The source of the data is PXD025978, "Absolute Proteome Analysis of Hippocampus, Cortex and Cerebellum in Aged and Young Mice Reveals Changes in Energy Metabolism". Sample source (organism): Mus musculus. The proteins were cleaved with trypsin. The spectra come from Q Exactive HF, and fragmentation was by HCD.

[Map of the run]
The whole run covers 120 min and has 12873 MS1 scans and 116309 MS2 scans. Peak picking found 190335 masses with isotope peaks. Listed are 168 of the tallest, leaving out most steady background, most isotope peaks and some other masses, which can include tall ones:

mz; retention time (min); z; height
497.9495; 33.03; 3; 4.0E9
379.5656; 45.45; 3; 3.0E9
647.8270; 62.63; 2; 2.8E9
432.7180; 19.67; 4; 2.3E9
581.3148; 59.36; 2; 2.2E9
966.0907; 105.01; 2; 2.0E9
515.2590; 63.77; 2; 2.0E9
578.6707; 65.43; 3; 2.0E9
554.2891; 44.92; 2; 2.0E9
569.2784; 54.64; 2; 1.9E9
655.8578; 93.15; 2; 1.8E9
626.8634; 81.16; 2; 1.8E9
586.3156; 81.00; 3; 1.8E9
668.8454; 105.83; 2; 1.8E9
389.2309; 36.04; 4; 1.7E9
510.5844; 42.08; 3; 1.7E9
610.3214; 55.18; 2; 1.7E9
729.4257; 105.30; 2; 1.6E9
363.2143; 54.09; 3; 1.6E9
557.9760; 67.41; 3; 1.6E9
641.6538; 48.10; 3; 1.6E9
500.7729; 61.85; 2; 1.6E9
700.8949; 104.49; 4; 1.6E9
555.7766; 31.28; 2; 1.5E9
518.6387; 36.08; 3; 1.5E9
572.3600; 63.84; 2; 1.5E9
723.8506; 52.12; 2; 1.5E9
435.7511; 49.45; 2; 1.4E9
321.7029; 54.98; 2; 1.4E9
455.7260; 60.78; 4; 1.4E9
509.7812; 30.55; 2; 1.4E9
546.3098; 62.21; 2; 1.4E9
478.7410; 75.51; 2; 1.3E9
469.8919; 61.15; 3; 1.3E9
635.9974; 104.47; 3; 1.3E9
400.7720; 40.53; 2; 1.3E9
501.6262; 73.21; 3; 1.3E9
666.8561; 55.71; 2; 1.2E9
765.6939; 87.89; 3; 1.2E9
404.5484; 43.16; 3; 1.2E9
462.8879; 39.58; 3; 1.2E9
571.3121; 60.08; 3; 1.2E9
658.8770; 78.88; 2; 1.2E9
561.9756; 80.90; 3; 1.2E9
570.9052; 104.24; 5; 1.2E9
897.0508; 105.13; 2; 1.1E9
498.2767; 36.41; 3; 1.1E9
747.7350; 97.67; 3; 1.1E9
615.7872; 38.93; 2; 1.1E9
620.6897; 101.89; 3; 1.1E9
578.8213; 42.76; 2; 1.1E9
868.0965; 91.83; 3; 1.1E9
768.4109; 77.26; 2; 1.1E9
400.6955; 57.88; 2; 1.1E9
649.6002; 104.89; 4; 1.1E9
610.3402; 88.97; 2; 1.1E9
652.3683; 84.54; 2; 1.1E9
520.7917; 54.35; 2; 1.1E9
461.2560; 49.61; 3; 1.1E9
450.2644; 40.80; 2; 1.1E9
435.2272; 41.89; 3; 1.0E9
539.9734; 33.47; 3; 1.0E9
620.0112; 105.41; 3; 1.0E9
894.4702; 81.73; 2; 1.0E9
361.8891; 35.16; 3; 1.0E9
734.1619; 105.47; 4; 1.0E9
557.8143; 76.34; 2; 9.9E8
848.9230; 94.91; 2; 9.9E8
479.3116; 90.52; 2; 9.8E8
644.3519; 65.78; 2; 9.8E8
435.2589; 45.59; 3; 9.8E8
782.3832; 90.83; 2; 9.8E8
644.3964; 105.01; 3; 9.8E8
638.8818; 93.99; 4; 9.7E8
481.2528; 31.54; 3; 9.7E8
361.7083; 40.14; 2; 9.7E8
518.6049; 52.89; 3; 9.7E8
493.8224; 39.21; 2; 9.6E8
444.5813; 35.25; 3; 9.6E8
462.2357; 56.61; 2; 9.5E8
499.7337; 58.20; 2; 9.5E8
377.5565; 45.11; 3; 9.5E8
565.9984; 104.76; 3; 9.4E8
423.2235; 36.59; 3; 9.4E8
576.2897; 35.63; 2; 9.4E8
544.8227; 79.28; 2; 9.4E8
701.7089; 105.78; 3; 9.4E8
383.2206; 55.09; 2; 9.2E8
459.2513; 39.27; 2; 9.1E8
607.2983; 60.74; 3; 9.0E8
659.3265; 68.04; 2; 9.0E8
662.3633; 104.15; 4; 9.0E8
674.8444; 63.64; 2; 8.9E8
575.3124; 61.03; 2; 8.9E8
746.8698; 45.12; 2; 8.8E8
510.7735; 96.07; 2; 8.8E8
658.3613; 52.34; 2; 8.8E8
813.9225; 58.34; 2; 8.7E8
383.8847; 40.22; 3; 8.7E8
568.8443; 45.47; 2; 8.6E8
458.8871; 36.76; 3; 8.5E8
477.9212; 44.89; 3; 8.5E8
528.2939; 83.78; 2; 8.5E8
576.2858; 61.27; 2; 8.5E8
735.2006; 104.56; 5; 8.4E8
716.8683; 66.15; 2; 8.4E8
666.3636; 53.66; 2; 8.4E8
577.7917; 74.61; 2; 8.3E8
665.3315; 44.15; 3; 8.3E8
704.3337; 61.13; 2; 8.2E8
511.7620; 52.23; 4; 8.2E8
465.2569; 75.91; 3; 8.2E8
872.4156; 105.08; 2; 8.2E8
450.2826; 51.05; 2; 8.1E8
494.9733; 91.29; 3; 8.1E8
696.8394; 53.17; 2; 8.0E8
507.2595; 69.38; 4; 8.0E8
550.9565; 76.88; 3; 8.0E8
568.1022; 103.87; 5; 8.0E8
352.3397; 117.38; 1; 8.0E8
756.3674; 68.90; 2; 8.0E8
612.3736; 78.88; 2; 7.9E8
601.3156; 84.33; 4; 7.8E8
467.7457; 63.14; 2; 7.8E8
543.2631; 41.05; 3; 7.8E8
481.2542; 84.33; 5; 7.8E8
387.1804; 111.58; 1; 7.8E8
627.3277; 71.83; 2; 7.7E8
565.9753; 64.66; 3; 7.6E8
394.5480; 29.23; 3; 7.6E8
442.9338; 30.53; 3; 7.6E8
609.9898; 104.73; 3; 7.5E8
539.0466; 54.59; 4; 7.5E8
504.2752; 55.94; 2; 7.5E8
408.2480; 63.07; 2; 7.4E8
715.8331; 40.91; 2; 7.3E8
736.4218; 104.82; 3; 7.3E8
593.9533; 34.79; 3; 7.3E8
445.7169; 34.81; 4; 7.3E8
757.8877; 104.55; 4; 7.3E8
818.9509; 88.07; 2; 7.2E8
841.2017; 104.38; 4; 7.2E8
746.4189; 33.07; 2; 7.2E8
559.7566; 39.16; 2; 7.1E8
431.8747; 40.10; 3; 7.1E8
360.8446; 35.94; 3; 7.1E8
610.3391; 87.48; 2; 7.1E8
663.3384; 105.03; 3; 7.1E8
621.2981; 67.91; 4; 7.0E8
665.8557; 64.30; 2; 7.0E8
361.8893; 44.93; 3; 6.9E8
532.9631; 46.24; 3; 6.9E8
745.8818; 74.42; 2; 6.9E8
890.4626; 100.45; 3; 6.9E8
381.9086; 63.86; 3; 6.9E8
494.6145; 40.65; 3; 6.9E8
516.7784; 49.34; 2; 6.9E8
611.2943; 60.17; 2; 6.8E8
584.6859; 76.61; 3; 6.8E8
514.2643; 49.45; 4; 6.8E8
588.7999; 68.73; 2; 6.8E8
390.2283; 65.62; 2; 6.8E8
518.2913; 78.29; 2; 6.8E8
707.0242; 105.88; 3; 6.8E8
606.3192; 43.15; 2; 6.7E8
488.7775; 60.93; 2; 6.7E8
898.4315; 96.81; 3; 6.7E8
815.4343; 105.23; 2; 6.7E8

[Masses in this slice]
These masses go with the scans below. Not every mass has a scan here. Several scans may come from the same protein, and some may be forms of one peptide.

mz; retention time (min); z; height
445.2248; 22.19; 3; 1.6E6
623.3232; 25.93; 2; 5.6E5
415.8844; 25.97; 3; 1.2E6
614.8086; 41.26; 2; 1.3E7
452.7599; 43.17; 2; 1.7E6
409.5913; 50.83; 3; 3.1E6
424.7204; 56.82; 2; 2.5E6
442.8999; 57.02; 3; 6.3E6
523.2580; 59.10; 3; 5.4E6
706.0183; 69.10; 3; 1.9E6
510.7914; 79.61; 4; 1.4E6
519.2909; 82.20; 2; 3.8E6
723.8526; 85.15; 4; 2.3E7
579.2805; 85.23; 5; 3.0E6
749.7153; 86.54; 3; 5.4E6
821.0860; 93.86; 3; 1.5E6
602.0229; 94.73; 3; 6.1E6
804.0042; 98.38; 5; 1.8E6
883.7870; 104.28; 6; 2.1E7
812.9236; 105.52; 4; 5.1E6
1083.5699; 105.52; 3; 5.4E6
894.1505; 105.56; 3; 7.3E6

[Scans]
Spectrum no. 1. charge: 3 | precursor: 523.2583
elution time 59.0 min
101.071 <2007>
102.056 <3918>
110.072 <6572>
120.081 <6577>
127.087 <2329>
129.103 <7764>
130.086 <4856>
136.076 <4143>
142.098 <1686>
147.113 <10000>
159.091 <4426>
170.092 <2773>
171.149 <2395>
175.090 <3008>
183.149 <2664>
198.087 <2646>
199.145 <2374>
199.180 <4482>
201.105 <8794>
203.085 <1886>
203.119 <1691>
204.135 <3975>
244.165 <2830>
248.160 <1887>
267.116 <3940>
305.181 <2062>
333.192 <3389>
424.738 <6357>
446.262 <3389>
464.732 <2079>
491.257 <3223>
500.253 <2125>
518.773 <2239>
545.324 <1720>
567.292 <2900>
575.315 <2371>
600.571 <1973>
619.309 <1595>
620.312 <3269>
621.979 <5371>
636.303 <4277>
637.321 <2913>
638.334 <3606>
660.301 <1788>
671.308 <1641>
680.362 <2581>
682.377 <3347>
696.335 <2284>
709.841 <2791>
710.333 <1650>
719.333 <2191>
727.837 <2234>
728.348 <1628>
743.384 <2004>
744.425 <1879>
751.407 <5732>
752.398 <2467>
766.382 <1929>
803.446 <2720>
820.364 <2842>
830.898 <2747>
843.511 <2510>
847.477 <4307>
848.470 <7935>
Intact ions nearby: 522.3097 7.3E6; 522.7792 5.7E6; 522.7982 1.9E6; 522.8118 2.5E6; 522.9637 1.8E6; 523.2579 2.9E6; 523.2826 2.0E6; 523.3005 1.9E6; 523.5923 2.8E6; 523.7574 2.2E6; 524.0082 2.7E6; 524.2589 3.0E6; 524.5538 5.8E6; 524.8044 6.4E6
Plausible peptides:
1. IIRECQEESFWK 99%
Interpreted peaks:
101.071  Imm-Q
102.056  Imm-E
120.081  Imm-F
129.103  y1-H2O
130.086  y1-NH3
147.113  y1
159.091  Imm-W
199.180  a2
333.192  y2
567.292  y4
696.335  y5
719.333  y11-NH3(2+)
727.837  y11(2+)
743.384  b6

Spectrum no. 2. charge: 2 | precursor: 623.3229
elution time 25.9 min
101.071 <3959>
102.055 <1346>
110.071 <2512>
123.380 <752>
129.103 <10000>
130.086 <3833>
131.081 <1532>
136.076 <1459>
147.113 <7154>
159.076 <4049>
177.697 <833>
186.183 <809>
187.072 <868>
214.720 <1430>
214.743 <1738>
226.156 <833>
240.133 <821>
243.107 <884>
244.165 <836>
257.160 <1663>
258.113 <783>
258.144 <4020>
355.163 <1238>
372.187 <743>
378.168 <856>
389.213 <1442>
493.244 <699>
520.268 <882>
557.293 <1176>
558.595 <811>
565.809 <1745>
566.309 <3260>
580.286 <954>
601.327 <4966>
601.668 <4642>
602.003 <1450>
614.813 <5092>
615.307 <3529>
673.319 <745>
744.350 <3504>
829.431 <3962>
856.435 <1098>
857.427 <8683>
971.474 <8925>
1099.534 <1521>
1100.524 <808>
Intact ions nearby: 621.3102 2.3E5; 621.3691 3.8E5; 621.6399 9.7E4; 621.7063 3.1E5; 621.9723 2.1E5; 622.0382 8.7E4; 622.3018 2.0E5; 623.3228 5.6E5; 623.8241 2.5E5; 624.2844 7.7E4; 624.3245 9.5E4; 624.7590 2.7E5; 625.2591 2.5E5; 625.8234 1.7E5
Plausible peptides:
1. DAQMRAAINQK 99%
Interpreted peaks:
101.071  Imm-Q
129.103  y1-H2O
130.086  y1-NH3
147.113  y1
159.076  a2
187.072  b2
243.107  internal-NQ
257.160  y2-H2O
258.144  y2-NH3
372.187  y3-NH3
389.213  y3
557.293  y10-NH3(2+)
565.809  y10(2+)
614.813  parent-NH3(2+)
673.319  b6
744.350  b7
829.431  a8
857.427  b8
971.474  b9
1099.534  b10

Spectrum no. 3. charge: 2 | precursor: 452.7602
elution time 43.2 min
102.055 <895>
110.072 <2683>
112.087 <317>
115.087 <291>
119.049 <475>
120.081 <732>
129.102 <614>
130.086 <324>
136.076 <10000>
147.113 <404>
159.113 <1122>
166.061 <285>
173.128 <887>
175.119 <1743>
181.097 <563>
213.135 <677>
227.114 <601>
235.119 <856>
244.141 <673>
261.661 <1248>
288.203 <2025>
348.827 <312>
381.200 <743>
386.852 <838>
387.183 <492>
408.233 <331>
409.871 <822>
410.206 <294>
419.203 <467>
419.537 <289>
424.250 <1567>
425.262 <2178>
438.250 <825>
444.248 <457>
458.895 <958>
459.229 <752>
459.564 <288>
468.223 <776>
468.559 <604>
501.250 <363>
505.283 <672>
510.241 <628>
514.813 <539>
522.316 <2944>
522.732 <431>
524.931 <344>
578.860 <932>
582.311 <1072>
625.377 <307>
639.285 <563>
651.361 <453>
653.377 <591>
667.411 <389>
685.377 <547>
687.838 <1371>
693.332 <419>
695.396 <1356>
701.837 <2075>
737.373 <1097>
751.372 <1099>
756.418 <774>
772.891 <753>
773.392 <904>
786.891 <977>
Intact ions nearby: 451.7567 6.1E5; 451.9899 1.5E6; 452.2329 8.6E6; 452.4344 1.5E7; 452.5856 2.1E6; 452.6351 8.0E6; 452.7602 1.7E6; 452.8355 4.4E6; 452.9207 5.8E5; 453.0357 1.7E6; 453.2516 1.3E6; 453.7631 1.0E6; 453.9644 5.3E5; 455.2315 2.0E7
Plausible peptides:
1. RPEPLHR 80%
2. RPEPHLR 5%
Interpreted peaks (best match):
102.055  Imm-E
110.072  Imm-H
112.087  Imm-R-NH3
175.119  y1
261.661  y4(2+)
408.233  y3-NH3
425.262  y3
444.248  parent-NH3(2+)
522.316  y4
651.361  y5

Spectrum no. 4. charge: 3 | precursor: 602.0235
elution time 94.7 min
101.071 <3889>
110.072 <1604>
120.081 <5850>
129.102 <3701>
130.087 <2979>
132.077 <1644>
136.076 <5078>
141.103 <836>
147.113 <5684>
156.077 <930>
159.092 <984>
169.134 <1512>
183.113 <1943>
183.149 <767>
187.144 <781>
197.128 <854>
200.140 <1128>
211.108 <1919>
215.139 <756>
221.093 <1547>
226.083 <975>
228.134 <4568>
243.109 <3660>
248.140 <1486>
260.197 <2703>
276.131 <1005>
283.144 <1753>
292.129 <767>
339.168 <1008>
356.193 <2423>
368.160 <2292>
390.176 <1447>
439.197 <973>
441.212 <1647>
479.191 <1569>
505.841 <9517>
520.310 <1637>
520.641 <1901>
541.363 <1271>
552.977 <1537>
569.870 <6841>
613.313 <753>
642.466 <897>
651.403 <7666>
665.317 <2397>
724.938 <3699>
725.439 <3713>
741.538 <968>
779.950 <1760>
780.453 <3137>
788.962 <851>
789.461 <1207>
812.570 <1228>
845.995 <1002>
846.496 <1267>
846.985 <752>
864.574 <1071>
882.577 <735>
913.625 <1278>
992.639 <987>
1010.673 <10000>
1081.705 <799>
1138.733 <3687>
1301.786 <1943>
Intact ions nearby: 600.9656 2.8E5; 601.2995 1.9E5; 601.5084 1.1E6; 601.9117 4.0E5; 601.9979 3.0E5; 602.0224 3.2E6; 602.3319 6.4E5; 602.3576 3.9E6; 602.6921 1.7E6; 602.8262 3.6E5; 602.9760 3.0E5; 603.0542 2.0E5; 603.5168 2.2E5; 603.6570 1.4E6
Plausible peptides:
1. INQFYGAPTAVRLLLK 99%
Interpreted peaks:
101.071  Imm-Q
120.081  Imm-F
129.102  y1-H2O
130.087  y1-NH3
136.076  Imm-Y
147.113  y1
187.144  y3(2+)
200.140  a2
211.108  b2-NH3
221.093  internal-YG
228.134  b2
243.109  internal-NQ
260.197  y2
292.129  internal-YGA
339.168  b3-NH3
356.193  b3
368.160  internal-FYG
390.176  internal-NQF
439.197  internal-QFY
505.841  y9(2+)
541.363  y10(2+)
569.870  y11(2+)
642.466  y5
651.403  y12(2+)
724.938  y13(2+)
725.439  y13(2+)+i
741.538  y6
779.950  y14-H2O(2+)
780.453  y14-NH3(2+)
788.962  y14(2+)
789.461  y14(2+)+i
812.570  y7
845.995  y15(2+)
846.496  y15(2+)+i
913.625  y8
1010.673  y9
1081.705  y10
1138.733  y11
1301.786  y12

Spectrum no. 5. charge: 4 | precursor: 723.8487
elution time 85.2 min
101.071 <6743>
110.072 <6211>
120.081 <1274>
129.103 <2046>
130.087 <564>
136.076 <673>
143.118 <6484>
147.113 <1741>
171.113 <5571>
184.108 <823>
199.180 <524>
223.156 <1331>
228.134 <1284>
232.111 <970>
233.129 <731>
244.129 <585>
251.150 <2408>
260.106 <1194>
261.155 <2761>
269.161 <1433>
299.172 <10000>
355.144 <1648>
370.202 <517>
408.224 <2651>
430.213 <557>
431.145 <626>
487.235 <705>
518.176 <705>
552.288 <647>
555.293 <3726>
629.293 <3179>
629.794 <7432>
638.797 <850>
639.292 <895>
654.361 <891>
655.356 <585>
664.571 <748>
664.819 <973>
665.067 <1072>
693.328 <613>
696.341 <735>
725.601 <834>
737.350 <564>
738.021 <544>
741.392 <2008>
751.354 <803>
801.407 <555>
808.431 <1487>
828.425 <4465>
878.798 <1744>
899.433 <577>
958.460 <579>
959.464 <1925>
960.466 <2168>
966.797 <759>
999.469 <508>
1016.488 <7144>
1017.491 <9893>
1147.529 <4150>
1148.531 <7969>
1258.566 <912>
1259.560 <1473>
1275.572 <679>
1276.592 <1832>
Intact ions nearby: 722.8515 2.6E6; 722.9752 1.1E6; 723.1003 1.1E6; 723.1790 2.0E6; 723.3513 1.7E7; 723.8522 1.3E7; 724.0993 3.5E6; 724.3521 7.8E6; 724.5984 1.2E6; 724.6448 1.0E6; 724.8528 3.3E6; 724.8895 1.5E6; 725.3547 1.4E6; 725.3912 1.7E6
Plausible peptides:
1. HLHNFEATHCTPLPAQHFQMPWHL 90%
Interpreted peaks:
101.071  Imm-Q
110.072  Imm-H
120.081  Imm-F
223.156  a2
251.150  b2
269.161  y2
370.202  b3-H2O
552.288  y4
696.341  y11(2+)
737.350  b19(3+)
751.354  b13(2+)
801.407  y13(2+)
899.433  b16(2+)
958.460  y7

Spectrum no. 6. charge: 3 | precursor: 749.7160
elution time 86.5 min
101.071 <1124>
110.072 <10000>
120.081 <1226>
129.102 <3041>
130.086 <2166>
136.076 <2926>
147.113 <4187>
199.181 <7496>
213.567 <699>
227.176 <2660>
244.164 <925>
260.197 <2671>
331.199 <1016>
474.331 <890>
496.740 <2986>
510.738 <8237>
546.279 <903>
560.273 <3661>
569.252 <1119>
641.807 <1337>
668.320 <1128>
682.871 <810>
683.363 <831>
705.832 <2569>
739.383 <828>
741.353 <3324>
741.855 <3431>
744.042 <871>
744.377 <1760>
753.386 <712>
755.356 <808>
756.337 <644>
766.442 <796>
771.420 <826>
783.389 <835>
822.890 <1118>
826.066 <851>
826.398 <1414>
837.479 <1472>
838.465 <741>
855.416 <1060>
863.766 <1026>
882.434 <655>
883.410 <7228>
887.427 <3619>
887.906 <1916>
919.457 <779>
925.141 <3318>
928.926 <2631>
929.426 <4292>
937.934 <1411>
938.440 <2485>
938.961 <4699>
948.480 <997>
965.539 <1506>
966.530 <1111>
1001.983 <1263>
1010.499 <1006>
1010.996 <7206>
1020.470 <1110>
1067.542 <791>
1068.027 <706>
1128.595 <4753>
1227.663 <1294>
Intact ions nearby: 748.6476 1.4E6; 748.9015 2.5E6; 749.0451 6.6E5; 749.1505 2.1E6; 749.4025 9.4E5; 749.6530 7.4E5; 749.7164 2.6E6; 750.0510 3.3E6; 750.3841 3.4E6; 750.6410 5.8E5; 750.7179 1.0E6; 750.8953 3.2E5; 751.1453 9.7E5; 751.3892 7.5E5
Plausible peptides: not identified

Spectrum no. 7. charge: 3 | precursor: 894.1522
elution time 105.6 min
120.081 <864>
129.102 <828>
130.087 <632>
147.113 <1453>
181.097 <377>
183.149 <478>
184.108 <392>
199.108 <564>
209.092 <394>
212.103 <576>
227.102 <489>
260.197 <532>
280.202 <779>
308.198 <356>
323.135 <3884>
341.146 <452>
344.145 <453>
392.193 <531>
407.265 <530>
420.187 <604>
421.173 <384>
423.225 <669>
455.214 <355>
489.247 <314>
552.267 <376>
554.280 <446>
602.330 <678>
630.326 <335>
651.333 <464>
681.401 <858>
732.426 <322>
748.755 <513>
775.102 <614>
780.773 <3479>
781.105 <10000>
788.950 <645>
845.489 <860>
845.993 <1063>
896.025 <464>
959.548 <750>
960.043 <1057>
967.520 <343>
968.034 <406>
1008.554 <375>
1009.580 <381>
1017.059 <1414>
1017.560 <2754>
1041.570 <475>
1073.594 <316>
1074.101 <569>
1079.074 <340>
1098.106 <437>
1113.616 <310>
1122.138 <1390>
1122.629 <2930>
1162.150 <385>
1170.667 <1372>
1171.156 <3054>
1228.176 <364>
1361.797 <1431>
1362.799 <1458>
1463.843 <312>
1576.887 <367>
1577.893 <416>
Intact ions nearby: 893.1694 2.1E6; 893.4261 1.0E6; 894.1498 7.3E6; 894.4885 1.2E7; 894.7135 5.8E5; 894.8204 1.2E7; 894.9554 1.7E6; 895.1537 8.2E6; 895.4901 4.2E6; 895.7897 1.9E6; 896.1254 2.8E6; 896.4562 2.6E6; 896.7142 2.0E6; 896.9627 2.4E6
Plausible peptides:
1. EPNPPIDEVINTPGVVARFVEFLK 99%
Interpreted peaks:
120.081  Imm-F
129.102  y1-H2O
130.087  y1-NH3
147.113  y1
199.108  a2
209.092  b2-H2O
227.102  b2
260.197  y2
308.198  internal-PPI
323.135  b3-H2O
341.146  b3
344.145  internal-DEV
407.265  y3
420.187  b4-H2O
421.173  b4-NH3
423.225  internal-PPID
455.214  internal-PIDE
552.267  internal-PPIDE
554.280  internal-PIDEV
630.326  b6-H2O
651.333  internal-PPIDEV
681.401  y12(2+)
780.773  y21(3+)
788.950  y14(2+)
845.489  y15(2+)
845.993  y15(2+)+i
959.548  y17(2+)
960.043  y17(2+)+i
1008.554  y18-NH3(2+)
1009.580  y8
1017.059  y18(2+)
1017.560  y18(2+)+i
1073.594  y19(2+)
1074.101  y19(2+)+i
1113.616  y20-NH3(2+)
1122.138  y20(2+)
1122.629  y20(2+)+i
1162.150  y21-NH3(2+)
1170.667  y21(2+)
1361.797  y12
1362.799  y12+i
1576.887  y14
1577.893  y14+i

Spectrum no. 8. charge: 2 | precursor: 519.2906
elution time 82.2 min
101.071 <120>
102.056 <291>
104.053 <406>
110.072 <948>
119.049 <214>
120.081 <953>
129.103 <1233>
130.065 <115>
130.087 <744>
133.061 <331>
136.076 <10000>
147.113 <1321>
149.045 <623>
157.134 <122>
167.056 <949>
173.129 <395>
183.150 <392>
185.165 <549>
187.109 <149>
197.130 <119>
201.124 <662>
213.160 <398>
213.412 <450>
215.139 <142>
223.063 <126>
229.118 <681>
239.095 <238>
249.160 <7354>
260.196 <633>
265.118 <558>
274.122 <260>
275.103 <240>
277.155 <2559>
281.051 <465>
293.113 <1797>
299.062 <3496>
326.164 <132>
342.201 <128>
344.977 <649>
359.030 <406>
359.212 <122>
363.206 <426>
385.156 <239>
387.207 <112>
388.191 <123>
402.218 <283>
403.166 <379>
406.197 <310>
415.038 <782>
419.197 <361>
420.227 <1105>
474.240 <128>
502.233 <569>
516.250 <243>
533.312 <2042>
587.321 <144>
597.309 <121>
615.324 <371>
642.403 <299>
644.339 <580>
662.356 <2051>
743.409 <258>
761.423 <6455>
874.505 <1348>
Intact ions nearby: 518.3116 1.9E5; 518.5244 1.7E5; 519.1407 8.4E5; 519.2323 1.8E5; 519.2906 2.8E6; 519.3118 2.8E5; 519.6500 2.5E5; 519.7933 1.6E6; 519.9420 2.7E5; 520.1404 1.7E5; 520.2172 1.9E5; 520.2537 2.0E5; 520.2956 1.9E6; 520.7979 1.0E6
Plausible peptides:
1. YLVELGCIK 99%
Interpreted peaks:
102.056  Imm-E
129.103  y1-H2O
130.087  y1-NH3
136.076  Imm-Y
147.113  y1
185.165  internal-LV-CO
201.124  internal-VE-CO
213.160  internal-LV
229.118  internal-VE
249.160  a2
260.196  y2
274.122  internal-LGC
277.155  b2
342.201  internal-LVE
363.206  y3
387.207  internal-LGCI
402.218  y4-H2O
403.166  internal-ELGC
420.227  y4
533.312  y5
644.339  y6-H2O
662.356  y6
743.409  y7-H2O
761.423  y7
874.505  y8

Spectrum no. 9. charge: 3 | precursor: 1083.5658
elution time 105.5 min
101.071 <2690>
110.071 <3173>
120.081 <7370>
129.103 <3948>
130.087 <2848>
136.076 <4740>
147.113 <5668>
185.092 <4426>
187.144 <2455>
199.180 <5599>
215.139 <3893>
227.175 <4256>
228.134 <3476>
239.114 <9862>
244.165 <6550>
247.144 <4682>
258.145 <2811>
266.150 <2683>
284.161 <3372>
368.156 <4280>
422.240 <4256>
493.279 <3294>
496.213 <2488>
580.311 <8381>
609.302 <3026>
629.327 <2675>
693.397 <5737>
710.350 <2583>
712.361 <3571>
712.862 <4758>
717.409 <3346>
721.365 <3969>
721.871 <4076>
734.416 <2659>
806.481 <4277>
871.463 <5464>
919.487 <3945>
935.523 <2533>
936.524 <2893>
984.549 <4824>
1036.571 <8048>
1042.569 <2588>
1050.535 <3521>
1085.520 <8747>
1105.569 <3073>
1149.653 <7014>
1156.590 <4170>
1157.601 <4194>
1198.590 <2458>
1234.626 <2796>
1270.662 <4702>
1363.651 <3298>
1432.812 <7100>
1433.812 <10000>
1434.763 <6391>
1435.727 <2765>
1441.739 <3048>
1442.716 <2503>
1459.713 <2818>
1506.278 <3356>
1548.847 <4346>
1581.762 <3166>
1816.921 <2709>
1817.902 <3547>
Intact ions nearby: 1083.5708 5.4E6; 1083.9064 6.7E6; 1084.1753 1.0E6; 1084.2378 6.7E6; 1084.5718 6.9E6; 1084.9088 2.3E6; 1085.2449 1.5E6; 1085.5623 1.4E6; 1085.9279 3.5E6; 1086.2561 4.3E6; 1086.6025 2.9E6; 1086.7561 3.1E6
Plausible peptides:
1. IITSRGQDLGDTTTLEDPSVITEILSAFQK 99%
Interpreted peaks:
101.071  Imm-Q
120.081  Imm-F
129.103  y1-H2O
130.087  y1-NH3
147.113  y1
185.092  internal-PS
187.144  internal-IT-CO
199.180  a2
215.139  internal-IT
227.175  b2
247.144  y4(2+)
258.145  y2-NH3
266.150  internal-PSV-H2O
284.161  internal-PSV
422.240  y3
493.279  y4
580.311  y5
629.327  b12(2+)
693.397  y6
721.365  b14-H2O(2+)
721.871  b14-NH3(2+)
806.481  y7
871.463  b8
935.523  y8
936.524  y8+i
984.549  b9
1036.571  y9
1050.535  b20(2+)
1149.653  y10
1156.590  b11
1157.601  b22(2+)
1432.812  y13
1433.812  y13+i
1441.739  b14-H2O
1442.716  b14-NH3
1816.921  b17

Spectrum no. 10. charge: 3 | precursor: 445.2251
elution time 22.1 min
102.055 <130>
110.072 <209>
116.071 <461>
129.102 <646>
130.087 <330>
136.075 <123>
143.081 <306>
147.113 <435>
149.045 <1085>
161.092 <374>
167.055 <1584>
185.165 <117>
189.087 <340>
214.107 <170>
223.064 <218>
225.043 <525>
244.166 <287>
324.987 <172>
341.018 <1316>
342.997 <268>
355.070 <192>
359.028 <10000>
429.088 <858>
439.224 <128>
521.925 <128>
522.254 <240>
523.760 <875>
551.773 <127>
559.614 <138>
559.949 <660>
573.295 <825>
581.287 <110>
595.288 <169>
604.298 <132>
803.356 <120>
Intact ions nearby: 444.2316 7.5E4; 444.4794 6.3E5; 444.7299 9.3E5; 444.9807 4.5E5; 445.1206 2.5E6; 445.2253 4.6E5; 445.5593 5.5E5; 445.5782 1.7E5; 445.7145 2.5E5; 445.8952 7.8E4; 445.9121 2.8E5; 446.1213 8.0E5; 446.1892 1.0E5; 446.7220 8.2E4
Plausible peptides:
1. STVSVDREESPK 90%
Interpreted peaks:
102.055  Imm-E
129.102  y1-H2O
130.087  y1-NH3
147.113  y1
161.092  a2
189.087  b2
244.166  y2
439.224  parent-H2O(3+)
523.760  y9(2+)
573.295  y10(2+)

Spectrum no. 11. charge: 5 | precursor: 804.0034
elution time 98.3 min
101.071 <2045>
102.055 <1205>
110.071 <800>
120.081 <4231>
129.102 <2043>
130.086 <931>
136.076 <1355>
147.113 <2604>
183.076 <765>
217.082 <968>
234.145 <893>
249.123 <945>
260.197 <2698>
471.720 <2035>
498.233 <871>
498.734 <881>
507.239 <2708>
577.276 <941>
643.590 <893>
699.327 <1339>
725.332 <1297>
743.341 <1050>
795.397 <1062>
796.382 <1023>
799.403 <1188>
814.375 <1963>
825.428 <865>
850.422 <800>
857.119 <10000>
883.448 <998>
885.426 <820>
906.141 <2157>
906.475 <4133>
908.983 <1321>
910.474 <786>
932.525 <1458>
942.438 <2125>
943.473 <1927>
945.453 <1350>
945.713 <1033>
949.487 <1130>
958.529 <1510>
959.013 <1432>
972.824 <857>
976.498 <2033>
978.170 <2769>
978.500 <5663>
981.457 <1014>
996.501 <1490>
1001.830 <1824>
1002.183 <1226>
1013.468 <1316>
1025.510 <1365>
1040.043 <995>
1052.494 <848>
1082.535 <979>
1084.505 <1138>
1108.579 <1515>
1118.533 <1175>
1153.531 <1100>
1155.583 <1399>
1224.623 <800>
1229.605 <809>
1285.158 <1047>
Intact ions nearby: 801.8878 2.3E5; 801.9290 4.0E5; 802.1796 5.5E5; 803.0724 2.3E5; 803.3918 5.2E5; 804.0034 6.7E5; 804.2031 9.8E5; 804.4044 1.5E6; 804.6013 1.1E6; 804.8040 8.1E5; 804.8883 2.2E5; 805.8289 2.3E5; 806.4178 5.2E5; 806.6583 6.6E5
Plausible peptides:
1. ETFHDIAQAASEFPGAQHYVGGNAALIGQRFAANTDLK 90%
Interpreted peaks:
101.071  Imm-Q
102.055  a1
110.071  Imm-H
120.081  Imm-F
129.102  y1-H2O
130.086  y1-NH3
136.076  Imm-Y
147.113  y1
217.082  internal-SE
249.123  internal-TF
260.197  y2
471.720  b8(2+)
498.233  b9-H2O(2+)
498.734  b9-NH3(2+)
507.239  b9(2+)
577.276  b11-H2O(2+)
725.332  b6-H2O
743.341  b6
814.375  b7
857.119  y25(3+)
906.141  y26(3+)
906.475  y26(3+)+i
908.983  y18(2+)
942.438  b8
958.529  y19(2+)
978.170  y28(3+)
978.500  y28(3+)+i
1001.830  y29(3+)
1013.468  b9
1025.510  y30(3+)
1040.043  y20(2+)
1084.505  b10
1108.579  y21(2+)
1153.531  b11-H2O
1285.158  y25(2+)

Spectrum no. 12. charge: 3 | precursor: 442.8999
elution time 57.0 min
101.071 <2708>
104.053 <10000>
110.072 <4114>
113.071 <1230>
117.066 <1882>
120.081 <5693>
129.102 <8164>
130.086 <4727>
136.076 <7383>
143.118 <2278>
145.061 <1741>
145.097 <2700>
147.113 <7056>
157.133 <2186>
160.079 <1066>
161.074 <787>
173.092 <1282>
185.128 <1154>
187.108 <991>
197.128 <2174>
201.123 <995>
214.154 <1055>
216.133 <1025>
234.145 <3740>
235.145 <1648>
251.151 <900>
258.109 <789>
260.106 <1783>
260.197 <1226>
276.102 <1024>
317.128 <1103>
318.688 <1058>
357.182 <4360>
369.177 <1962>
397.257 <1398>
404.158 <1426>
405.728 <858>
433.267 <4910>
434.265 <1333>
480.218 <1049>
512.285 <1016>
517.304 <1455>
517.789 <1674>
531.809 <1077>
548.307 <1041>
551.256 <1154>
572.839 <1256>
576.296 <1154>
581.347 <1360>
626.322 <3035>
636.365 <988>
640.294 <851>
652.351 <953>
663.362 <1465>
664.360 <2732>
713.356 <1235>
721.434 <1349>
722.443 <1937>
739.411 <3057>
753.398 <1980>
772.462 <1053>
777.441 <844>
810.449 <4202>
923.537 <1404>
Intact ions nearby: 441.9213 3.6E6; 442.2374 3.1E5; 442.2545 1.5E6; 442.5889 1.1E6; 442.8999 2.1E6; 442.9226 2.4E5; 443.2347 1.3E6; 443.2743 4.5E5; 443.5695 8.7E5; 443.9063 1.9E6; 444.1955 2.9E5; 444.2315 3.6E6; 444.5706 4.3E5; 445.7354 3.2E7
Plausible peptides:
1. SGMQIALNDHLK 99%
Interpreted peaks:
101.071  Imm-Q
104.053  Imm-M
110.072  Imm-H
117.066  a2
129.102  y1-H2O
130.086  y1-NH3
145.061  b2
147.113  y1
260.197  y2
276.102  b3
317.128  internal-GMQ
397.257  y3
404.158  b4
405.728  y7(2+)
480.218  internal-LNDH
512.285  y4
517.789  y9-NH3(2+)
626.322  y5
739.411  y6
810.449  y7
923.537  y8

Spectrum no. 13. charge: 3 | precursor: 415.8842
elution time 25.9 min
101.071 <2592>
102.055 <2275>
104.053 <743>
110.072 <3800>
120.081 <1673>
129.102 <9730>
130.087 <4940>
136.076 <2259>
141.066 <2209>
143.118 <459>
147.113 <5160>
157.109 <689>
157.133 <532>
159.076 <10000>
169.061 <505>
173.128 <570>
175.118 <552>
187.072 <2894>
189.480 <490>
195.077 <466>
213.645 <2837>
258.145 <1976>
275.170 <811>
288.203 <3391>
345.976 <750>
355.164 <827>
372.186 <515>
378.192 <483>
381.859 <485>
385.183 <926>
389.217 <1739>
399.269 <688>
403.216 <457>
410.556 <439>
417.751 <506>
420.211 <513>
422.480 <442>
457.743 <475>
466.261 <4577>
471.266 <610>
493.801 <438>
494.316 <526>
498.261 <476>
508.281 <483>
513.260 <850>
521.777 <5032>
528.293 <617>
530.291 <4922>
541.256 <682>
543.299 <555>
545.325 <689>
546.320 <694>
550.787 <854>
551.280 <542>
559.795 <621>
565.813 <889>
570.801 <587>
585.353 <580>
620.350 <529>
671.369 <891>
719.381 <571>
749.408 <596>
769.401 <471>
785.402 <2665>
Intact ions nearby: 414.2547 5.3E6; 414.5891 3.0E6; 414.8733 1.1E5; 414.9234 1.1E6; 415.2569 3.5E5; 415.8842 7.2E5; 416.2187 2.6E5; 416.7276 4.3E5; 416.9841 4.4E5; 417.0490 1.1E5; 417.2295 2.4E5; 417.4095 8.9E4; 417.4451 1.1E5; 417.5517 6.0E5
Same neutral mass as scan 2, at another charge and at about the same time. Shared peaks include that scan's b2, y1, y3 and y10(2+).
Plausible peptides:
1. DAQMRAAINQK 99%
Interpreted peaks:
101.071  Imm-Q
104.053  Imm-M
129.102  y1-H2O
130.087  y1-NH3
147.113  y1
159.076  a2
169.061  b2-H2O
187.072  b2
258.145  y2-NH3
275.170  y2
372.186  y3-NH3
389.217  y3
420.211  b8-H2O(2+)
457.743  y8-NH3(2+)
466.261  y8(2+)
521.777  y9-NH3(2+)
530.291  y9(2+)
565.813  y10(2+)

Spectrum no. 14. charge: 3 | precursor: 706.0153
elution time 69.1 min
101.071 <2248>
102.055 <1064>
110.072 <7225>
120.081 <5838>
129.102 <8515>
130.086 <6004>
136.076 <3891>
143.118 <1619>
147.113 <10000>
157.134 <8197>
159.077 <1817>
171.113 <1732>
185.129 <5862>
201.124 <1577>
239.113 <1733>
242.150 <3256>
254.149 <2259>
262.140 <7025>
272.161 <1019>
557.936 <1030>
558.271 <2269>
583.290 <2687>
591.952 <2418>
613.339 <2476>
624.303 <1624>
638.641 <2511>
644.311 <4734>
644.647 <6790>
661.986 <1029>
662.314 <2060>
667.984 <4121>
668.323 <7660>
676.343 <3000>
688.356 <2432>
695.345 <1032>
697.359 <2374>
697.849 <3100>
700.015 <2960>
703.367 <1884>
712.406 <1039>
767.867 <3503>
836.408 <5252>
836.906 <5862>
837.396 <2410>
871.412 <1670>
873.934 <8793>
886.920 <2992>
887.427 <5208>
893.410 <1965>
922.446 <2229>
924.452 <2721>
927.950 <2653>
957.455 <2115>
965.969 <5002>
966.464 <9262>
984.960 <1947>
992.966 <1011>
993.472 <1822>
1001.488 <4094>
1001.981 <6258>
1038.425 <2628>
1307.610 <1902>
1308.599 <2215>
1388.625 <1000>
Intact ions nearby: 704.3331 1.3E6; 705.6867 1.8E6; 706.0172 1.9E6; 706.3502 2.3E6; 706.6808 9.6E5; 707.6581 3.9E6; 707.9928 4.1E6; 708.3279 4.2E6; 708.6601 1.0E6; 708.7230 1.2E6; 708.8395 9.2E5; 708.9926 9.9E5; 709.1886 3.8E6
Plausible peptides:
1. IASATHNIYAYRIFCEDK isolated at M+1 99%
Interpreted peaks:
102.055  Imm-E
110.072  Imm-H
120.081  Imm-F
129.102  y1-H2O
130.086  y1-NH3
136.076  Imm-Y
147.113  y1
157.134  a2
159.077  internal-AS
185.129  b2
239.113  internal-TH
254.149  b3-H2O
262.140  y2
272.161  b3
644.311  y16(3+)
644.647  y16(3+)+i
667.984  y17(3+)
668.323  y17(3+)+i
695.345  b7
700.015  parent-NH3(3+)
767.867  y12(2+)
836.408  y13(2+)
836.906  y13(2+)+i
886.920  y14(2+)
887.427  y14(2+)+i
893.410  y7-NH3
922.446  y15(2+)
957.455  y16-NH3(2+)
965.969  y16(2+)
966.464  y16(2+)+i
984.960  b17(2+)
992.966  y17-NH3(2+)
993.472  y17-NH3(2+)+i
1001.488  y17(2+)
1001.981  y17(2+)+i
1307.610  y10

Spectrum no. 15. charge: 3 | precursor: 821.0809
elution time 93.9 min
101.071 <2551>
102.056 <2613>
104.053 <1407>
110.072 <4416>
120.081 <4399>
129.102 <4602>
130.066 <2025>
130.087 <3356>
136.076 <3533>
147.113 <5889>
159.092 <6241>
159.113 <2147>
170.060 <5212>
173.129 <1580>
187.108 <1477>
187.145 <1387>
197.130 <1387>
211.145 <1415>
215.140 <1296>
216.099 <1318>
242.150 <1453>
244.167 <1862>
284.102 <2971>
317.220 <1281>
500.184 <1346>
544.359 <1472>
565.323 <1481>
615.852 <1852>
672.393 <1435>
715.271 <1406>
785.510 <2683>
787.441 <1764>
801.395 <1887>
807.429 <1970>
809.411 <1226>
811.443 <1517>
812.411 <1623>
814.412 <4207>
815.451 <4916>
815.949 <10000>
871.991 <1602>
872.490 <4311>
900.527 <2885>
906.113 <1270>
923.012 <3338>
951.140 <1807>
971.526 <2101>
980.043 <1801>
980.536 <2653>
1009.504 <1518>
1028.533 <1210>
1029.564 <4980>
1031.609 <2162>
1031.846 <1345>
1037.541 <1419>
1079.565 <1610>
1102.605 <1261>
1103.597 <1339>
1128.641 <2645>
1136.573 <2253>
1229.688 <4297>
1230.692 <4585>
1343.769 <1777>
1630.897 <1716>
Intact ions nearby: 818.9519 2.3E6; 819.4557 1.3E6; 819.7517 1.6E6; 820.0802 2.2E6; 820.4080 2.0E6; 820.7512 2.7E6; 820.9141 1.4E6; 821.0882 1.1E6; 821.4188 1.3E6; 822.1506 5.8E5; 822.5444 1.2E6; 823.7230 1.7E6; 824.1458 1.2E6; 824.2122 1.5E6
Plausible peptides: unidentified

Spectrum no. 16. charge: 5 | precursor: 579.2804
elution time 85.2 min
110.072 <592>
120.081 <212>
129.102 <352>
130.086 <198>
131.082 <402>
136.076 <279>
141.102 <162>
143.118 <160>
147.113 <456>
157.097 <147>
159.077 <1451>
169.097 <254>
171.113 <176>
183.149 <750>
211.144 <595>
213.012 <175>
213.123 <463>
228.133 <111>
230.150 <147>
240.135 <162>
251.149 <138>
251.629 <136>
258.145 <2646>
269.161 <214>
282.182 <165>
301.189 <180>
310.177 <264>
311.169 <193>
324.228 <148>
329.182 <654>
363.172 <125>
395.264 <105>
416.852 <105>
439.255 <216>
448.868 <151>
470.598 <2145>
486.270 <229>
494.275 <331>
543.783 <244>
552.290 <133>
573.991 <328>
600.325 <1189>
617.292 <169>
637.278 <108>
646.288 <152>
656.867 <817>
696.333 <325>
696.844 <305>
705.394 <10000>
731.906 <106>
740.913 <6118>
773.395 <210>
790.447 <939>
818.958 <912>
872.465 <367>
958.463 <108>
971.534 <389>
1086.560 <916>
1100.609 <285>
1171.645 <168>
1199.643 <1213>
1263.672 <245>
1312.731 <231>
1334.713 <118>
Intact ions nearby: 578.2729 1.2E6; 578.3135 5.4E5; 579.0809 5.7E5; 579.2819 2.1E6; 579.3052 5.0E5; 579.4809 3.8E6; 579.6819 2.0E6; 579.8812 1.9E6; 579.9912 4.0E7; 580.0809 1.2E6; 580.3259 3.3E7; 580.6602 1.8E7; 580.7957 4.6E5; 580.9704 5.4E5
Same neutral mass as scan 5, in a different charge state and at about the same time. Shared peaks include scan 5's b2, y2, y4, y7 and y11(2+).
Plausible peptides:
1. HLHNFEATHCTPLPAQHFQMPWHL 90%
Interpreted peaks:
110.072  Imm-H
120.081  Imm-F
251.149  b2
251.629  b4(2+)
269.161  y2
363.172  b9(3+)
552.290  y4
637.278  b11-H2O(2+)
646.288  b11(2+)
696.333  y11(2+)
958.463  y7
Looks chimeric with: TGVAPIIDVVRSGYYK, charge 3, m/z 579.99; its peaks: y1 147.113, b2 159.077, b3 258.145, y2 310.177, b4 329.182, y5 617.292, y6 773.395, y9 1086.560, y10 1199.643

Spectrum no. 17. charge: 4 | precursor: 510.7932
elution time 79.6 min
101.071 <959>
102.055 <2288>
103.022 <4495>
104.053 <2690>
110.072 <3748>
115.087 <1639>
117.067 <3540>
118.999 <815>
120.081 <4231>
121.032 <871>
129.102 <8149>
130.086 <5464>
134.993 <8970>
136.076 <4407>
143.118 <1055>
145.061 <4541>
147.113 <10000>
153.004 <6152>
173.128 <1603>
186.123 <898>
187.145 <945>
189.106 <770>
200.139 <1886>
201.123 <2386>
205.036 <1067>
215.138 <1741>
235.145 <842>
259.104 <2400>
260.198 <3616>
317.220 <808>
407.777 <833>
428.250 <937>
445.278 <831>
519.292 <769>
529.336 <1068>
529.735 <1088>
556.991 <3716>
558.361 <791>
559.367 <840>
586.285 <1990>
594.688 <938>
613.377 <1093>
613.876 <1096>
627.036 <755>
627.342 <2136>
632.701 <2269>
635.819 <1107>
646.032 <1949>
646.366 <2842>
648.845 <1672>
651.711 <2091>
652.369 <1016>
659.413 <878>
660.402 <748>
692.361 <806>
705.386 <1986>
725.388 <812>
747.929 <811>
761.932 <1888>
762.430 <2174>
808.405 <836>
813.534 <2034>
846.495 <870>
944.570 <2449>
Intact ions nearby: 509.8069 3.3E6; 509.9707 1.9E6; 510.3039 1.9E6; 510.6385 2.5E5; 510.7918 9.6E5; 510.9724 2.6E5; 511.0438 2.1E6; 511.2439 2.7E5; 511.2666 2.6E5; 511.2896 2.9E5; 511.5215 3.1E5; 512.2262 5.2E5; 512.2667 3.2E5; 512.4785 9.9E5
Plausible peptides:
1. SGNITARDPAIMGLRNILK 99%
Interpreted peaks:
104.053  Imm-M
117.067  a2
129.102  y1-H2O
130.086  y1-NH3
145.061  b2
147.113  y1
187.145  y3(2+)
259.104  b3
260.198  y2
529.336  y9(2+)
556.991  y15(3+)
594.688  y16(3+)
613.377  y11(2+)
613.876  y11(2+)+i
632.701  y17(3+)
651.711  y18(3+)
813.534  y7
944.570  y8

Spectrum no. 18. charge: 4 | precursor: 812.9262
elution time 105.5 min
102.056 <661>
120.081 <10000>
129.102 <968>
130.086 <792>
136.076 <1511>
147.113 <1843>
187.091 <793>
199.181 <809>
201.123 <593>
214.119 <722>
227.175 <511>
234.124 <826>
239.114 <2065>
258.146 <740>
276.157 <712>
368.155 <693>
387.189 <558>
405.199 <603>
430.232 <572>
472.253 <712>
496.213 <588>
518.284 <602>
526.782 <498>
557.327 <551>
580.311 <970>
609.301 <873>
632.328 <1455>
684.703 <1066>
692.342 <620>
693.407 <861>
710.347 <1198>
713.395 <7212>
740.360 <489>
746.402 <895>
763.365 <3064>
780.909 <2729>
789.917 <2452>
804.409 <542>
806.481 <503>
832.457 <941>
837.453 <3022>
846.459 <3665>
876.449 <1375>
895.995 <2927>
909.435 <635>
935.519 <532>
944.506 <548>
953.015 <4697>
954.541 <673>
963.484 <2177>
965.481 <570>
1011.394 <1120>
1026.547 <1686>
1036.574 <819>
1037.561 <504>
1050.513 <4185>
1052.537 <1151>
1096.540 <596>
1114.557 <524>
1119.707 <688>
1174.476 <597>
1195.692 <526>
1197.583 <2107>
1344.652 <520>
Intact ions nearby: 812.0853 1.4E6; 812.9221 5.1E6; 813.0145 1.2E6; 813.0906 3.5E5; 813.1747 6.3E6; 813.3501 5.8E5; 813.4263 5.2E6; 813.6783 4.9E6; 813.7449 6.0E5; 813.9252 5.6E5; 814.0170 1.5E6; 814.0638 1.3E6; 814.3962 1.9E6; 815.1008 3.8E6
Plausible peptides:
1. THEQLTPLVRSAGTSLVNFFSSLMNLEEK 90%
Interpreted peaks:
102.056  Imm-E
120.081  Imm-F
129.102  y1-H2O
130.086  y1-NH3
147.113  y1
201.123  internal-SL
214.119  internal-VN
239.114  b2
258.146  y2-H2O
276.157  y2
368.155  b3
387.189  y3-H2O
405.199  y3
496.213  b4
518.284  y4
609.301  b5
632.328  y5
684.703  b19(3+)
692.342  b6-H2O
710.347  b6
746.402  b14(2+)
763.365  y6
780.909  b15-H2O(2+)
789.917  b15(2+)
837.453  b16-H2O(2+)
846.459  b16(2+)
876.449  y7
895.995  b17(2+)
944.506  b18-NH3(2+)
953.015  b18(2+)
963.484  y8
1026.547  b19(2+)
1050.513  y9
1197.583  y10
1344.652  y11

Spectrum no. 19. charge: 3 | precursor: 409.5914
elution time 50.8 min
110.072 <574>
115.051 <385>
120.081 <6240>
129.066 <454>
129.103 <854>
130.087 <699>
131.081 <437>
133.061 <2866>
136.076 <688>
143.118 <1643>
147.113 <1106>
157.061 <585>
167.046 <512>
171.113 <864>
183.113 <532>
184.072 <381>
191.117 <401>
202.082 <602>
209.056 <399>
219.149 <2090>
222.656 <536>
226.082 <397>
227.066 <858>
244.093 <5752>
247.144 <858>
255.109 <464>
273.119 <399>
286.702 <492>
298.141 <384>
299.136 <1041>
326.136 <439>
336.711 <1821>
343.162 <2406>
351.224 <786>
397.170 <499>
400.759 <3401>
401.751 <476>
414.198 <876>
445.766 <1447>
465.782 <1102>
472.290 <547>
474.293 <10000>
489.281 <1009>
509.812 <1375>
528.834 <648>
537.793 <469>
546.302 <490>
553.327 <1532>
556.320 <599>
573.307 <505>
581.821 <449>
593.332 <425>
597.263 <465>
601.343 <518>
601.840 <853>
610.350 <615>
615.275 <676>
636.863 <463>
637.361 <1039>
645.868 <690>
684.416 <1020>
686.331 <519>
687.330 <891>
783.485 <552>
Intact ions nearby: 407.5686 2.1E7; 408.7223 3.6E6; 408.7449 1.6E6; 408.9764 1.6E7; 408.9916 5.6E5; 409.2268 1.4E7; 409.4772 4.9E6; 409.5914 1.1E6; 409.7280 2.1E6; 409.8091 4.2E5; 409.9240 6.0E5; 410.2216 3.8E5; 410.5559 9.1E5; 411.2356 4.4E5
Plausible peptides:
1. AVIALNRGVSVK 90%
Interpreted peaks:
129.103  y1-H2O
130.087  y1-NH3
143.118  a2
147.113  y1
171.113  b2
472.290  y9(2+)
528.834  y10(2+)

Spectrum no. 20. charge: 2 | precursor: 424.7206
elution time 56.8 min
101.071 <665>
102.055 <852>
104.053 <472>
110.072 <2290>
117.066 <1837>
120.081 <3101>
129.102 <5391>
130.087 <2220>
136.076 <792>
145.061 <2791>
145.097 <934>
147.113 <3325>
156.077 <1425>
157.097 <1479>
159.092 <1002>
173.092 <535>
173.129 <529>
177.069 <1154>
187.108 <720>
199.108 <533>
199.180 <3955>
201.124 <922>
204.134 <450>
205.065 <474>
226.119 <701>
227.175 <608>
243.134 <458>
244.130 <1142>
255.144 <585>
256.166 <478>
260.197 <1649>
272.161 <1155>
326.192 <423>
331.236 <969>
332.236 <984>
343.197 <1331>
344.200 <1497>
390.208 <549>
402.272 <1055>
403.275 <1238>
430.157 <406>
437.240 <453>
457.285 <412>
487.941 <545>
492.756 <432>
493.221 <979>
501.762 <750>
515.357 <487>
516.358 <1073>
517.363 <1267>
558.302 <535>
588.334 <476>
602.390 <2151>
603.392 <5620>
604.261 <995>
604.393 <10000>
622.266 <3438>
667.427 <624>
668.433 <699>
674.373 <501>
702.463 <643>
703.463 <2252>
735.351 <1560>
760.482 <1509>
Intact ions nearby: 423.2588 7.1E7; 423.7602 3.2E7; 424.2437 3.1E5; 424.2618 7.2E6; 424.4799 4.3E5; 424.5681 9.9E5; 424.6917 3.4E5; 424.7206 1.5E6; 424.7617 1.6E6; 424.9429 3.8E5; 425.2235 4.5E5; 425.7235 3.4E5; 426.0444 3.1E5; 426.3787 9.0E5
Plausible peptides:
1. LIECGWK 99%
Interpreted peaks:
102.055  Imm-E
129.102  y1-H2O
130.087  y1-NH3
147.113  y1
159.092  Imm-W
199.180  a2
227.175  b2
493.221  y4
604.261  y5-H2O
622.266  y5
735.351  y6
Looks chimeric with: SGVSLAALK, charge 2, m/z 423.26; its peaks: b2 145.061, b3 244.130, y2 260.197, y3 331.236, y4 402.272, y5 515.357, y6 602.390

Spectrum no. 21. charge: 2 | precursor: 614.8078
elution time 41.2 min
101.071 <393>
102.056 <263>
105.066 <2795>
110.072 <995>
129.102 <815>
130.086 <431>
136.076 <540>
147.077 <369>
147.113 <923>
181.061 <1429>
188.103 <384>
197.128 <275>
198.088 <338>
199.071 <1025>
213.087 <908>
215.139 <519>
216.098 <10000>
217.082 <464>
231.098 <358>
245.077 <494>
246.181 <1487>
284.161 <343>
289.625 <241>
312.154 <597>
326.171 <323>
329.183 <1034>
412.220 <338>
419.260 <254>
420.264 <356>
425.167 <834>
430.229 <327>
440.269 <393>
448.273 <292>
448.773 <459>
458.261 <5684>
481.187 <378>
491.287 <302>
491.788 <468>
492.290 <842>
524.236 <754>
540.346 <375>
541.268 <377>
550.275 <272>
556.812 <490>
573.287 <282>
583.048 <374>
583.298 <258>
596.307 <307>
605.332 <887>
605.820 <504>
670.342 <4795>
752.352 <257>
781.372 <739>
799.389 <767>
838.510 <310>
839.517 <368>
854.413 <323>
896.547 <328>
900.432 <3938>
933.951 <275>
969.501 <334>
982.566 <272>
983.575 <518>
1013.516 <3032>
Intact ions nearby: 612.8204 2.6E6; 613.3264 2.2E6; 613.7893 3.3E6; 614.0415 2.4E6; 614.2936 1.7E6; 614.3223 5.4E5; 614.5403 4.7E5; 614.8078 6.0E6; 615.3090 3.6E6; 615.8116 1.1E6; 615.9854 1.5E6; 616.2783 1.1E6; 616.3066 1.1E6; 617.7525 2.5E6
Plausible peptides:
1. SQITEPDPDVK 99%
Interpreted peaks:
101.071  Imm-Q
102.056  Imm-E
129.102  y1-H2O
130.086  y1-NH3
147.113  y1
188.103  a2
197.128  internal-IT-H2O
198.088  b2-H2O
199.071  b2-NH3
213.087  internal-PD
215.139  internal-IT
216.098  b2
231.098  internal-TE
246.181  y2
312.154  b3-NH3
329.183  b3
412.220  b4-H2O
425.167  internal-PDPD
430.229  b4
458.261  y4
524.236  internal-PDPDV
573.287  y5
670.342  y6
781.372  y7-H2O
799.389  y7
900.432  y8
1013.516  y9

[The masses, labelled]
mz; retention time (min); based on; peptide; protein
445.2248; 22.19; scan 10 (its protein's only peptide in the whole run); STVSVDREESPK; Slc22a4 (rests on one peptide)
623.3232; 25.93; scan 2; DAQMRAAINQK; Eny2
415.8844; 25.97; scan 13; DAQMRAAINQK; Eny2
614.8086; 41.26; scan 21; SQITEPDPDVK; Impact
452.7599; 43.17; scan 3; RPEPLHR (uncertain); Abhd16a, if the peptide is right
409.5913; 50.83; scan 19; AVIALNRGVSVK; Gpcpd1
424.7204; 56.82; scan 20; LIECGWK; Eny2
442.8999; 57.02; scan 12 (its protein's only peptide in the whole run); SGMQIALNDHLK; Ednrb (rests on one peptide)
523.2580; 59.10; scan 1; IIRECQEESFWK; Ociad2
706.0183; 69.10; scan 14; IASATHNIYAYRIFCEDK isolated at M+1; Impact
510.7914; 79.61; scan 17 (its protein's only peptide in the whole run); SGNITARDPAIMGLRNILK; Ferry3 (rests on one peptide)
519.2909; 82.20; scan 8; YLVELGCIK; Kpna1
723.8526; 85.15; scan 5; HLHNFEATHCTPLPAQHFQMPWHL; Abhd16a
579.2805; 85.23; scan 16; HLHNFEATHCTPLPAQHFQMPWHL; Abhd16a
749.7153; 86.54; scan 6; unknown; -
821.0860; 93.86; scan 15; unknown; -
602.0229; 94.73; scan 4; INQFYGAPTAVRLLLK; Acss1
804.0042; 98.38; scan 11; ETFHDIAQAASEFPGAQHYVGGNAALIGQRFAANTDLK; Adpgk
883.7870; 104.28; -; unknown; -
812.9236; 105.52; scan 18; THEQLTPLVRSAGTSLVNFFSSLMNLEEK; -
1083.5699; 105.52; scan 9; IITSRGQDLGDTTTLEDPSVITEILSAFQK; Acss1
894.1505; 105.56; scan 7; EPNPPIDEVINTPGVVARFVEFLK; Kpna1

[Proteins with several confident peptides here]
- Scans 2, 13 and 20: 2 peptides of Transcription and mRNA export factor ENY2 (Eny2, Q9JIX0). These scans cover residues 9-19 and 37-43 of its 101 residues.
- Scans 4 and 9: 2 peptides of Acetyl-coenzyme A synthetase 2-like, mitochondrial (Acss1, Q99NB1). These scans cover residues 374-389 and 644-673 of its 682 residues.
- Scans 7 and 8: 2 peptides of Importin subunit alpha-5 (Kpna1, Q60960). These scans cover residues 113-136 and 418-426 of its 538 residues.
- Scans 14 and 21: 2 peptides of Protein IMPACT (Impact, O55091). These scans cover residues 117-127 and 211-228 of its 318 residues.